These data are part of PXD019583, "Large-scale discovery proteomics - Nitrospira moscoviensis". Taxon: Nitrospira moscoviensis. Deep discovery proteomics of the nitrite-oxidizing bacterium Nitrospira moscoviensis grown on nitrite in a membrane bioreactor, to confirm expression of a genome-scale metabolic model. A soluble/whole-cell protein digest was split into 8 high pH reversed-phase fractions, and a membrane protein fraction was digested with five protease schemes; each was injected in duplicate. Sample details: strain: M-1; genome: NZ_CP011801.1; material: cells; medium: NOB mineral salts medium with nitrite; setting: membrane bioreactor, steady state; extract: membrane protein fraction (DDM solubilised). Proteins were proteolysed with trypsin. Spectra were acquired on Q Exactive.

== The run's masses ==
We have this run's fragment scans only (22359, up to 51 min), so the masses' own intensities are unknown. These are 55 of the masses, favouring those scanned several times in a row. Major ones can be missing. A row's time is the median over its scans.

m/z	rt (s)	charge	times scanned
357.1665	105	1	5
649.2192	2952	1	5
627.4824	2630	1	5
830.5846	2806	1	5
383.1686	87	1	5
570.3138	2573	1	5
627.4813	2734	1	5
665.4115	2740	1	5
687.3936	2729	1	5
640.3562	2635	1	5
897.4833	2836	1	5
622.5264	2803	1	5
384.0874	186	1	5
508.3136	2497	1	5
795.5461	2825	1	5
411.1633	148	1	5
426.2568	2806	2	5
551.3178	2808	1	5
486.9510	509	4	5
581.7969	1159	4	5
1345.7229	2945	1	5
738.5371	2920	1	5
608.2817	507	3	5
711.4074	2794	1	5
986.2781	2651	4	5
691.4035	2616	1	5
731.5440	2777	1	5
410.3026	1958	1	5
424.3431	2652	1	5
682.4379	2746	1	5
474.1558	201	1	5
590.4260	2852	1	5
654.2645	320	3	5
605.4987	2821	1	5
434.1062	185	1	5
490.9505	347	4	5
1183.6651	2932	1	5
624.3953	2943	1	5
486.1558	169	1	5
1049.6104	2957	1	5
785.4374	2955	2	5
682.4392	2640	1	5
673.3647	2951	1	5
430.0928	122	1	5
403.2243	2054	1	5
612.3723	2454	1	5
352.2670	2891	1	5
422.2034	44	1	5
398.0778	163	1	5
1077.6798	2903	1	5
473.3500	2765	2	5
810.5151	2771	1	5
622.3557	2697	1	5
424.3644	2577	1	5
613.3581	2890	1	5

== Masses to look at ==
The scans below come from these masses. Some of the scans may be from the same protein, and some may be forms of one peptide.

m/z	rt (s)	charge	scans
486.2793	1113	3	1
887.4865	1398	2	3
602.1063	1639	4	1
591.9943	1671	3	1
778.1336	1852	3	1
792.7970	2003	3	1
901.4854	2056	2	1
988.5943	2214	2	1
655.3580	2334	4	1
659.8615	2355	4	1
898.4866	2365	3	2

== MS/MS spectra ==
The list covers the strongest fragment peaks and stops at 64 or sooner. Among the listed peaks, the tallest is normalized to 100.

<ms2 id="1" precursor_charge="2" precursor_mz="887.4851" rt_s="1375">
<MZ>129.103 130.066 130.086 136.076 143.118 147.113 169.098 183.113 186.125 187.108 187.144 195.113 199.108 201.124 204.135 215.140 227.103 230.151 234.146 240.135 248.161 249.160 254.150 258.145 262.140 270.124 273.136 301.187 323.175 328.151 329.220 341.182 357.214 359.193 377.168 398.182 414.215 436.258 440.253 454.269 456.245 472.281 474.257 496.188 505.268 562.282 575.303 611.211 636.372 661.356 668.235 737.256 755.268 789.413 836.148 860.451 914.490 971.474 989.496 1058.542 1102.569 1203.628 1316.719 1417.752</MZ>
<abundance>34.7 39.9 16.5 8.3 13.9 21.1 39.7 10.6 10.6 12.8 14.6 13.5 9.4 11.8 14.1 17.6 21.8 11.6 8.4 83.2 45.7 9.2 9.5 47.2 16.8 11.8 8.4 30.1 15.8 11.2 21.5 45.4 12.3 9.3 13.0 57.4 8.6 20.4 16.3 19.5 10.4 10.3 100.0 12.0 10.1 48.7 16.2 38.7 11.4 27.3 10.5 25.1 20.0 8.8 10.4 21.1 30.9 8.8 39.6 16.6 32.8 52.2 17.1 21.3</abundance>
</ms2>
What each peak is: 147.11 (y1 +K) | 262.14 (y2 +D) | 377.17 (y3 +D) | 505.27 (y4 +K) | 562.28 (y5 +G) | 661.36 (y6 +V) | 789.41 (y7 +Q) | 860.45 (y8 +A) | 989.50 (y9 +E) | 1102.57 (y10 +I) | 1203.63 (y11 +T) | 1316.72 (y12 +L) | 1417.75 (y13 +T) | 187.11 (b2 +VS) | 258.15 (b3 +A) | 357.21 (b4 +V) | 129.10 (y1-H2O) | 130.09 (y1-NH3) | 971.47 (y9-H2O) | 169.10 (b2-H2O) | 240.14 (b3-H2O) | 440.25 (b5-H2O) | 230.15 (a3) | 329.22 (a4) | 183.11 (int(VT-H2O)) | 186.13 (int(GK)) | 187.14 (int(TL-CO)) | 201.12 (int(VT)) | 215.14 (int(TL)) | 359.19 (int(SAVT))
Best candidate: VSAVTLTIEAQVGKDDK
Confidence: 0.99
Protein: Large ribosomal subunit protein bL9 (rplI, A0A0K2G6G8)

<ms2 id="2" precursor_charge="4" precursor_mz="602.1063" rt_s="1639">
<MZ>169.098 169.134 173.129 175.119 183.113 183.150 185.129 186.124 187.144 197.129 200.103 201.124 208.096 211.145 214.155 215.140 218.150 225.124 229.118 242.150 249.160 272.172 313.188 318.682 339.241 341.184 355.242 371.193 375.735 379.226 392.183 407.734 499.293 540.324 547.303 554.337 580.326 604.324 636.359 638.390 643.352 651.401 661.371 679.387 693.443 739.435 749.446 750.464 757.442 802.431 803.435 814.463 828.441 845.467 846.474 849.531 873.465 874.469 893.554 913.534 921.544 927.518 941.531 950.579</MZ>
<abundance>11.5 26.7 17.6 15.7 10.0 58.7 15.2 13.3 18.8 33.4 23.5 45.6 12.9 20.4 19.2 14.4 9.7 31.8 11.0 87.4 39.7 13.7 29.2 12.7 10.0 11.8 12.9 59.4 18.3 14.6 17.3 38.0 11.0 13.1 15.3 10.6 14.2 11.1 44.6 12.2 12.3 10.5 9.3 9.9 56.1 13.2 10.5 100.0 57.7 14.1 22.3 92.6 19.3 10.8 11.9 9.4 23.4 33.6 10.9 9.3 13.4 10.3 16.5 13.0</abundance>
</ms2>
What each peak is: 175.12 (y1 +R) | 272.17 (y2 +P) | 604.32 (y4 +K[Carbamidomethyl]M[Oxidation]) | 814.46 (y6 +PI) | 407.73 (y6^2) | 913.53 (y7 +V) | 636.36 (y11^2) | 242.15 (b2 +IQ) | 554.34 (b5 +LAQ) | 540.32 (y4-CH4SO) | 750.46 (y6-CH4SO) | 375.74 (y6-CH4SO^2) | 849.53 (y7-CH4SO) | 950.58 (y8-CH4SO) | 225.12 (b2-NH3) | 214.16 (a2) | 313.19 (int(QLA)) | 339.24 (int(PIK)) | 638.39 (int(PIKELG))
Best candidate: IQLAQPIKELGTVTVPIK[Carbamidomethyl]M[Oxidation]PR
Confidence: 0.35
Protein: Large ribosomal subunit protein bL9 (rplI, A0A0K2G6G8), if the peptide is right

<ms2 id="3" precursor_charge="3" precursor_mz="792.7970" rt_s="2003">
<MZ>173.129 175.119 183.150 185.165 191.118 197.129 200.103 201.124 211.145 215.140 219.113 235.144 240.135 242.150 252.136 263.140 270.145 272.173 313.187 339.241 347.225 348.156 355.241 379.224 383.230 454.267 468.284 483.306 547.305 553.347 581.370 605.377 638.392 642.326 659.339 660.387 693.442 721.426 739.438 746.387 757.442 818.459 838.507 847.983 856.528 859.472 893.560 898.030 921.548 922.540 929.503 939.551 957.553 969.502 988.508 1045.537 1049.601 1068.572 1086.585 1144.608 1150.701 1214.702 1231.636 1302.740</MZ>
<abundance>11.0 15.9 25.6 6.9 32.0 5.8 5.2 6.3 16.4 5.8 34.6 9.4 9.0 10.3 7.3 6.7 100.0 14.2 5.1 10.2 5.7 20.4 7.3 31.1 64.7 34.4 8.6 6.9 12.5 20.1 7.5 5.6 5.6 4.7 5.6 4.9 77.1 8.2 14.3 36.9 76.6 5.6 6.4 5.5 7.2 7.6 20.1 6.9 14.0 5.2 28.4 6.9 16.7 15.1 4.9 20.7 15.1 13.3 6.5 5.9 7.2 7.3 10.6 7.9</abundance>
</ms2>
What each peak is: 175.12 (y1 +R) | 272.17 (y2 +P) | 547.31 (y4 +KM[Oxidation]) | 660.39 (y5 +I) | 757.44 (y6 +P) | 379.22 (y6^2) | 957.55 (y8 +TV) | 1214.70 (y11 +GTV) | 898.03 (y16^2) | 270.15 (b2 +[Formyl]-IQ) | 383.23 (b3 +L) | 454.27 (b4 +A) | 1049.60 (b9) | 483.31 (y4-CH4SO) | 693.44 (y6-CH4SO) | 347.23 (y6-CH4SO^2) | 893.56 (y8-CH4SO) | 939.55 (y8-H2O) | 1150.70 (y11-CH4SO) | 252.14 (b2-H2O) | 1302.74 (b12-H2O) | 242.15 (a2) | 173.13 (int(TV-CO)) | 183.15 (int(PI-CO)) | 197.13 (int(VP)) | 200.10 (int(AQ)) | 201.12 (int(TV)) | 211.15 (int(PI)) | 313.19 (int(QLA)) | 339.24 (int(PIK)) | 468.28 (int(PIKE)) | 581.37 (int(PIKEL)) | 638.39 (int(PIKELG))
Best candidate: [Formyl]-IQLAQPIKELGTVTVPIKM[Oxidation]PR
Confidence: 0.90
Protein: Large ribosomal subunit protein bL9 (rplI, A0A0K2G6G8)

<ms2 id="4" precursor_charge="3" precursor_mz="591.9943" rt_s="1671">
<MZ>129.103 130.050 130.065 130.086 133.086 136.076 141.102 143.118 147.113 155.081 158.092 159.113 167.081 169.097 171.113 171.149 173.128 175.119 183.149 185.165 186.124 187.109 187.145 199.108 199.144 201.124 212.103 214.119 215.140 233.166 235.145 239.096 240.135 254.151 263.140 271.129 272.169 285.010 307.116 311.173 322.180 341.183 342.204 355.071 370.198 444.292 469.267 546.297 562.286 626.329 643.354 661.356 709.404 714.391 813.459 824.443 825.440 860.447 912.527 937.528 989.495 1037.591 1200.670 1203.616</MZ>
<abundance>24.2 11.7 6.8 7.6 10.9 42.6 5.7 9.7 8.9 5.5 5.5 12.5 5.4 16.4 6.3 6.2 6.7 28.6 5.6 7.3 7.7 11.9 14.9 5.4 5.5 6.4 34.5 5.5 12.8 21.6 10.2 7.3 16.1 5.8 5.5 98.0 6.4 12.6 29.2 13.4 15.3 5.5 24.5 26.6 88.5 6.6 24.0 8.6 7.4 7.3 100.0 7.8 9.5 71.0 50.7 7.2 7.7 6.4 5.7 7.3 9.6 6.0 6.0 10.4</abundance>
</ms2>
The same neutral mass as scan 1, at another charge, but 5 min later. The peaks in common include that scan's b2, y1, y5, y6, y8, y9 and y11.
What each peak is: 147.11 (y1 +K) | 562.29 (y5) | 661.36 (y6 +V) | 860.45 (y8 +AQ) | 989.50 (y9 +E) | 1203.62 (y11 +TI) | 187.11 (b2 +VS) | 129.10 (y1-H2O) | 130.09 (y1-NH3) | 169.10 (b2-H2O) | 240.14 (b3-H2O) | 159.11 (a2)
Best candidate: VSAVTLTIEAQVGKDDK
Confidence: 0.90
Protein: Large ribosomal subunit protein bL9 (rplI, A0A0K2G6G8)

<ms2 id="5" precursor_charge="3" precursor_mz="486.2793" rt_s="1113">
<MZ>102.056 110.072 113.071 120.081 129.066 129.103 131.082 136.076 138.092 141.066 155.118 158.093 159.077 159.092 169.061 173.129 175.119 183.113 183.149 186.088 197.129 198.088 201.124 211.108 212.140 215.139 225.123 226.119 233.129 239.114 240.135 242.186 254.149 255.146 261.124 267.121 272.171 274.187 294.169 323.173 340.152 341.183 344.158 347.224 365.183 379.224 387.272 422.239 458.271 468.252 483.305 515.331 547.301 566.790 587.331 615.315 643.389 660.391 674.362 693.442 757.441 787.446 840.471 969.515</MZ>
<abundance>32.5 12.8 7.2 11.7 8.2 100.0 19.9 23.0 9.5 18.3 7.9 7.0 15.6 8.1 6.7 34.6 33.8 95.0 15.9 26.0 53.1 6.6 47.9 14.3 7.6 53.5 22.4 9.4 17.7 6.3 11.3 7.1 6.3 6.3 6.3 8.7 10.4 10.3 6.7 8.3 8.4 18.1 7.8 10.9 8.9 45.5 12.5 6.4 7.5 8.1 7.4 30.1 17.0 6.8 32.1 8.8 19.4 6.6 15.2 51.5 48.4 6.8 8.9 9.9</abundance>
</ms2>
Relative to scan 3, the neutral mass is about 919.55 Da lighter. Shared peaks include scan 3's y1, y2, y4, y5, y6 and y6^2.
What each peak is: 175.12 (y1 +R) | 272.17 (y2 +P) | 547.30 (y4 +KM[Oxidation]) | 660.39 (y5 +I) | 757.44 (y6 +P) | 379.22 (y6^2) | 158.09 (y1-NH3) | 255.15 (y2-NH3) | 483.31 (y4-CH4SO) | 693.44 (y6-CH4SO) | 347.22 (y6-CH4SO^2) | 225.12 (b2-H2O) | 102.06 (a1) | 215.14 (a2)
Best candidate: ELGTVTVPIKM[Oxidation]PR
Confidence: 0.90
Protein: Large ribosomal subunit protein bL9 (rplI, A0A0K2G6G8)

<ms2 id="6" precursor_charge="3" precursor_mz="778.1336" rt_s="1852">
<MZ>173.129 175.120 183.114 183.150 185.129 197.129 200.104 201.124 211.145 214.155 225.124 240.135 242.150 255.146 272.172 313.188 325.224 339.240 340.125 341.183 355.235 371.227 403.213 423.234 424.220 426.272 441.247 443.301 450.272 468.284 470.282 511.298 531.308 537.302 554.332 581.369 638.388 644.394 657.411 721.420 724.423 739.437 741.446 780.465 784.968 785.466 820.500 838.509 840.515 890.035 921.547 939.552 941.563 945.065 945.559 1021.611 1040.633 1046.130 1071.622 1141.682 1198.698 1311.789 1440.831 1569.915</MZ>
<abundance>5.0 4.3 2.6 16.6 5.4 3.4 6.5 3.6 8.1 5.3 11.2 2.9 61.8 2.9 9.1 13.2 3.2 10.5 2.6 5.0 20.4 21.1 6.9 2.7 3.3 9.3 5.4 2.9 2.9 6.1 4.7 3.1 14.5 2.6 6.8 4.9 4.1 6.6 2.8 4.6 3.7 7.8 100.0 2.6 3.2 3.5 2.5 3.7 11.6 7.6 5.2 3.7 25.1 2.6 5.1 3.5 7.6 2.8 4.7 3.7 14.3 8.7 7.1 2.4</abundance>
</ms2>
What each peak is: 175.12 (y1 +R) | 272.17 (y2 +P) | 403.21 (y3 +M) | 531.31 (y4 +K) | 644.39 (y5 +I) | 741.45 (y6 +P) | 371.23 (y6^2) | 840.52 (y7 +V) | 941.56 (y8 +T) | 1040.63 (y9 +V) | 1141.68 (y10 +T) | 1198.70 (y11 +G) | 1311.79 (y12 +L) | 1440.83 (y13 +E) | 784.97 (y14^2 +K) | 890.04 (y16^2 +PI) | 1046.13 (y19^2 +LAQ) | 242.15 (b2 +IQ) | 355.24 (b3 +L) | 426.27 (b4 +A) | 554.33 (b5 +Q) | 1021.61 (b9) | 255.15 (y2-NH3) | 724.42 (y6-NH3) | 945.07 (y17-H2O^2) | 945.56 (y17-NH3^2) | 225.12 (b2-NH3) | 537.30 (b5-NH3) | 214.16 (a2) | 173.13 (int(TV-CO)) | 183.11 (int(TV-H2O)) | 183.15 (int(PI-CO)) | 185.13 (int(LA)) | 197.13 (int(VP)) | 200.10 (int(AQ)) | 201.12 (int(TV)) | 211.15 (int(PI)) | 313.19 (int(QLA)) | 339.24 (int(PIK)) | 441.25 (int(QLAQ)) | 468.28 (int(PIKE)) | 470.28 (int(PIKM)) | 581.37 (int(PIKEL)) | 638.39 (int(PIKELG)) | 785.47 (y14^2 M+1)
Best candidate: IQLAQPIKELGTVTVPIKMPR
Confidence: 0.99
Protein: Large ribosomal subunit protein bL9 (rplI, A0A0K2G6G8)

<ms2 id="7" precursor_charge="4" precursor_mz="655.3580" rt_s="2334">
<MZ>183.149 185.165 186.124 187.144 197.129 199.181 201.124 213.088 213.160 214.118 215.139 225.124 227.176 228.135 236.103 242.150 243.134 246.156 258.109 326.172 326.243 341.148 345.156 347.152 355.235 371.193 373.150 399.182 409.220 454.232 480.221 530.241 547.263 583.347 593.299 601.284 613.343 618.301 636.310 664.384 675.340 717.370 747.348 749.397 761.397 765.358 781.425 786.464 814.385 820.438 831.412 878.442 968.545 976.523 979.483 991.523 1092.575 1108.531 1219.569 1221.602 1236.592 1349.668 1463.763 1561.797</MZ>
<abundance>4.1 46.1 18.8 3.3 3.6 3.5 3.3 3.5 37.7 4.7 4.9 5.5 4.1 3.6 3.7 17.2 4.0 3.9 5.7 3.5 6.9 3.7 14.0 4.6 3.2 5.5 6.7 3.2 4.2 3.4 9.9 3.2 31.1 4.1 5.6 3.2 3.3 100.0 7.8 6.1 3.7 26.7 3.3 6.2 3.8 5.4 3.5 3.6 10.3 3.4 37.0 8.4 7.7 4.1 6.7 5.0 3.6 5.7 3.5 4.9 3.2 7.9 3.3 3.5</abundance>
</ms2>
What each peak is: no ion series assigned
Best candidate: no peptide assigned

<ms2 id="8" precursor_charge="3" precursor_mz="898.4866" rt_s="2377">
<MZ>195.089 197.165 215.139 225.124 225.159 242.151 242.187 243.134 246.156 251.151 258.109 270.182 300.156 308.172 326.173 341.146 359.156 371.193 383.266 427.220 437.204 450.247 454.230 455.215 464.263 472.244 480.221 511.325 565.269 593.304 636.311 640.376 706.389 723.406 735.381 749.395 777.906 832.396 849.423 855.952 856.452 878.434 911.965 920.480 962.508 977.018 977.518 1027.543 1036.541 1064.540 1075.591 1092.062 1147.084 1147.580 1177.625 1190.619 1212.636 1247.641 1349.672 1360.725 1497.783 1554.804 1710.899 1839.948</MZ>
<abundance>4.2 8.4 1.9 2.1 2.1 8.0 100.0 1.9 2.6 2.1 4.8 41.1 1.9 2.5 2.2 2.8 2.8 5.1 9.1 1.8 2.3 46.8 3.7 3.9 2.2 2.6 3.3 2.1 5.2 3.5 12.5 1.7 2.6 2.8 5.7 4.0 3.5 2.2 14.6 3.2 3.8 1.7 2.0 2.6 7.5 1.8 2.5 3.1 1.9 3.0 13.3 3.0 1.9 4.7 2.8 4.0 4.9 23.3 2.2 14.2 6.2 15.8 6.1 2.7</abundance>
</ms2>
What each peak is: 246.16 (y2 +AR) | 450.25 (y4 +GF) | 565.27 (y5 +D) | 636.31 (y6 +A) | 735.38 (y7 +V) | 849.42 (y8 +N) | 962.51 (y9 +I) | 1075.59 (y10 +L) | 1190.62 (y11 +D) | 1247.64 (y12 +G) | 1360.73 (y13 +L) | 1497.78 (y14 +H) | 749.40 (y14^2) | 1554.80 (y15 +G) | 777.91 (y15^2) | 1710.90 (y17 +GV) | 855.95 (y17^2) | 1839.95 (y18 +E) | 920.48 (y18^2) | 977.02 (y19^2 +L) | 1027.54 (y20^2 +T) | 1092.06 (y21^2 +E) | 1212.64 (y23^2 +LQ) | 270.18 (b2 +[Carbamidomethyl]-VI) | 383.27 (b3 +L) | 511.33 (b4 +Q) | 832.40 (y8-NH3) | 911.97 (y18-NH3^2) | 1147.08 (y22-H2O^2) | 1147.58 (y22-NH3^2) | 723.41 (b6-H2O) | 242.19 (a2) | 195.09 (int(GH)) | 215.14 (int(TL)) | 225.12 (int(LE-H2O)) | 242.15 (int(LQ)) | 243.13 (int(LE)) | 251.15 (int(HL)) | 258.11 (int(QE)) | 300.16 (int(LEG)) | 308.17 (int(GHL)) | 341.15 (int(QET-H2O)) | 359.16 (int(QET)) | 371.19 (int(LQE)) | 472.24 (int(LQET)) | 856.45 (y17^2 M+1) | 977.52 (y19^2 M+1)
Best candidate: [Carbamidomethyl]-VILQETLEGVGHLGDLINVADGFAR
Confidence: 0.70
Protein: Large ribosomal subunit protein bL9 (rplI, A0A0K2G6G8), if the peptide is right

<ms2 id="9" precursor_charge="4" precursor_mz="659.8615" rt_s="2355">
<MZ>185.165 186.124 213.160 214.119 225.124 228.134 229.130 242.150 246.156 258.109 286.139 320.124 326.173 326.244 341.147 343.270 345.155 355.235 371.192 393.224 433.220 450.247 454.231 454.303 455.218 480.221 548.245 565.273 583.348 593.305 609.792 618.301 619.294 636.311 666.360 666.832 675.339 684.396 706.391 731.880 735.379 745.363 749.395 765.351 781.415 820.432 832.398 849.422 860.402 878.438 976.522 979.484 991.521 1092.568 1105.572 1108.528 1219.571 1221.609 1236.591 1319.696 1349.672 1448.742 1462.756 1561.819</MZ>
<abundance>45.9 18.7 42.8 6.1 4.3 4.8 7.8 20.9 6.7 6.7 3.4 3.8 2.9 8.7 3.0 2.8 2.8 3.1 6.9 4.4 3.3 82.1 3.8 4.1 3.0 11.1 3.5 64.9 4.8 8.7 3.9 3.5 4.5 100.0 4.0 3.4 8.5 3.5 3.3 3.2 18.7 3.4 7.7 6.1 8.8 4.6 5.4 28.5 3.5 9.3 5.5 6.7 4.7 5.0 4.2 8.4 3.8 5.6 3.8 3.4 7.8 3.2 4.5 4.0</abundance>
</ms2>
What each peak is: 246.16 (y2 +AR) | 393.22 (y3 +F) | 450.25 (y4 +G) | 565.27 (y5 +D) | 636.31 (y6 +A) | 735.38 (y7 +V) | 849.42 (y8 +N) | 749.40 (y14^2) | 213.16 (b2 +VI) | 326.24 (b3 +L) | 454.30 (b4 +Q) | 583.35 (b5 +E) | 684.40 (b6 +T) | 1561.82 (b15) | 781.42 (b15^2) | 229.13 (y2-NH3) | 433.22 (y4-NH3) | 548.25 (y5-NH3) | 618.30 (y6-H2O) | 832.40 (y8-NH3) | 185.17 (a2) | 186.12 (int(NV-CO)) | 214.12 (int(NV)) | 228.13 (int(IN)) | 242.15 (int(LQ)) | 258.11 (int(QE)) | 286.14 (int(EGV)) | 320.12 (int(DGF)) | 355.24 (int(ILQ)) | 371.19 (int(LQE))
Best candidate: VILQETLEGVGHLGDLINVADGFAR
Confidence: 0.99
Protein: Large ribosomal subunit protein bL9 (rplI, A0A0K2G6G8)

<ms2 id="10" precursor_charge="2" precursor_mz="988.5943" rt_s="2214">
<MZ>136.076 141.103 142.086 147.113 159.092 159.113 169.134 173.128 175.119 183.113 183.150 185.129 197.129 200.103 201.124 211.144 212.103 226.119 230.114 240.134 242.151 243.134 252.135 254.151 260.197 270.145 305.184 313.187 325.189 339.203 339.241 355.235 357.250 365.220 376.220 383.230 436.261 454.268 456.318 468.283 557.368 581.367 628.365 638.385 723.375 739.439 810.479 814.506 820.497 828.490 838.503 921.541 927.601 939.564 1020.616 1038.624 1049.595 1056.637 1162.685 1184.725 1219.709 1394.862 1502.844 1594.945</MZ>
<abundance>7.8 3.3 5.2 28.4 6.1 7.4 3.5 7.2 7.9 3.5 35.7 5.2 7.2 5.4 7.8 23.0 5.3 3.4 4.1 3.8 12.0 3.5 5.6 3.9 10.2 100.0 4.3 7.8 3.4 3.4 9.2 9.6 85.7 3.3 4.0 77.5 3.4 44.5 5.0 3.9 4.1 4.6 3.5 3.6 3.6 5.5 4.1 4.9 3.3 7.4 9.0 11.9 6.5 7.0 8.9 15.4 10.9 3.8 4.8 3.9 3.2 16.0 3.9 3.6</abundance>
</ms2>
Against scan 3, the neutral mass is about 400.20 Da lighter. The peaks in common include that scan's b2, b3, b4 and b9. Moved by the same mass: that scan's y4 to 147.11 (y1 here), y5 to 260.20 (y2 here), y6 to 357.25 (y3 here), y8 to 557.37 (y5 here), y11 to 814.51 (y8 here).
What each peak is: 147.11 (y1 +K) | 260.20 (y2 +I) | 357.25 (y3 +P) | 456.32 (y4 +V) | 557.37 (y5 +T) | 814.51 (y8 +GTV) | 1056.64 (y10 +EL) | 1184.73 (y11 +K) | 1394.86 (y13 +PI) | 142.09 (b1 +[Formyl]-I) | 270.15 (b2 +Q) | 383.23 (b3 +L) | 454.27 (b4 +A) | 1049.60 (b9) | 1162.69 (b10 +L) | 1219.71 (b11 +G) | 810.48 (b15^2) | 339.24 (y3-H2O) | 1038.62 (y10-H2O) | 252.14 (b2-H2O) | 365.22 (b3-H2O) | 436.26 (b4-H2O) | 242.15 (a2) | 355.24 (a3) | 169.13 (int(VP-CO)) | 173.13 (int(TV-CO)) | 183.11 (int(TV-H2O)) | 183.15 (int(PI-CO)) | 185.13 (int(LA)) | 197.13 (int(VP)) | 200.10 (int(AQ)) | 201.12 (int(TV)) | 211.14 (int(PI)) | 226.12 (int(QP)) | 243.13 (int(EL)) | 313.19 (int(QLA)) | 339.20 (int(QPI)) | 468.28 (int(PIKE)) | 581.37 (int(PIKEL)) | 638.39 (int(PIKELG))
Best candidate: [Formyl]-IQLAQPIKELGTVTVPIK
Confidence: 0.90
Protein: Large ribosomal subunit protein bL9 (rplI, A0A0K2G6G8)

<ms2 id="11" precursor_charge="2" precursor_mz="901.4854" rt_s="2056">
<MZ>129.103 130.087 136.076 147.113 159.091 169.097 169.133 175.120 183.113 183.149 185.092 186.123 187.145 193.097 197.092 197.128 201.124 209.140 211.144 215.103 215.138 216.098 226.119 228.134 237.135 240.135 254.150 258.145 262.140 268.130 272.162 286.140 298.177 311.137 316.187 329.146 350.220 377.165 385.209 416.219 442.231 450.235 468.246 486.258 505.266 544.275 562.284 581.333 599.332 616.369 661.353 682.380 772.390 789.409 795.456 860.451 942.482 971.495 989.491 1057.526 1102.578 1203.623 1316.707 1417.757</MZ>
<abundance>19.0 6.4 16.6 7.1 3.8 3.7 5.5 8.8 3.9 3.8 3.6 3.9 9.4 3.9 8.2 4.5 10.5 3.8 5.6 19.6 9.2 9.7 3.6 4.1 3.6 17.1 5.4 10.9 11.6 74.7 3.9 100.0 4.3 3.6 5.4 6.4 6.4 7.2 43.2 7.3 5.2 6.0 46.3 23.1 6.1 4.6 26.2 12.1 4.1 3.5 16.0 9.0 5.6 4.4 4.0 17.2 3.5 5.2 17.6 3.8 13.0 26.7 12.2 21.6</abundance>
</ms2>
Compared with scan 4, the neutral mass is about 28.00 Da heavier. Shared peaks include scan 4's y1, y5, y6, y8, y9 and y11. Moved by the same mass: that scan's b2 to 215.10.
What each peak is: 147.11 (y1 +K) | 262.14 (y2 +D) | 377.17 (y3 +D) | 505.27 (y4 +K) | 562.28 (y5 +G) | 661.35 (y6 +V) | 789.41 (y7 +Q) | 860.45 (y8 +A) | 989.49 (y9 +E) | 1102.58 (y10 +I) | 1203.62 (y11 +T) | 1316.71 (y12 +L) | 1417.76 (y13 +T) | 215.10 (b2 +[Formyl]-VS) | 286.14 (b3 +A) | 385.21 (b4 +V) | 486.26 (b5 +T) | 129.10 (y1-H2O) | 130.09 (y1-NH3) | 544.28 (y5-H2O) | 772.39 (y7-NH3) | 197.09 (b2-H2O) | 268.13 (b3-H2O) | 468.25 (b5-H2O) | 581.33 (b6-H2O) | 682.38 (b7-H2O) | 795.46 (b8-H2O) | 258.15 (a3) | 183.11 (int(VT-H2O)) | 186.12 (int(GK)) | 187.15 (int(TL-CO)) | 197.13 (int(TL-H2O)) | 201.12 (int(VT)) | 215.14 (int(TL)) | 228.13 (int(QV)) | 254.15 (int(AVT-H2O)) | 272.16 (int(AVT)) | 298.18 (int(TLT-H2O)) | 311.14 (int(EAQ-H2O)) | 316.19 (int(TLT)) | 329.15 (int(EAQ)) | 442.23 (int(IEAQ))
Best candidate: [Formyl]-VSAVTLTIEAQVGKDDK
Confidence: 0.90
Protein: Large ribosomal subunit protein bL9 (rplI, A0A0K2G6G8)

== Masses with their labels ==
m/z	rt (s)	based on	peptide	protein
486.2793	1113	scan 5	ELGTVTVPIKM[Oxidation]PR	rplI
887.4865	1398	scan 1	VSAVTLTIEAQVGKDDK	rplI
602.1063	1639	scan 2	IQLAQPIKELGTVTVPIK[Carbamidomethyl]M[Oxidation]PR (only a guess)	rplI, if the peptide is right
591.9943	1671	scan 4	VSAVTLTIEAQVGKDDK	rplI
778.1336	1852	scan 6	IQLAQPIKELGTVTVPIKMPR	rplI
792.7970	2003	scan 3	[Formyl]-IQLAQPIKELGTVTVPIKM[Oxidation]PR	rplI
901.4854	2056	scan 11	[Formyl]-VSAVTLTIEAQVGKDDK	rplI
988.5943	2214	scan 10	[Formyl]-IQLAQPIKELGTVTVPIK	rplI
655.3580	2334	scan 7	unassigned	-
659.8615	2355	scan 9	VILQETLEGVGHLGDLINVADGFAR	rplI
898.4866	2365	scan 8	[Carbamidomethyl]-VILQETLEGVGHLGDLINVADGFAR (uncertain)	rplI, if the peptide is right

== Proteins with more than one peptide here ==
- Scans 1, 3, 4, 5, 6, 9, 10 and 11: 5 peptides of Large ribosomal subunit protein bL9 (rplI, A0A0K2G6G8). These scans cover residues 3-27, 72-88 and 114-134 of its 158 residues. Scans 2 and 8 may belong here too.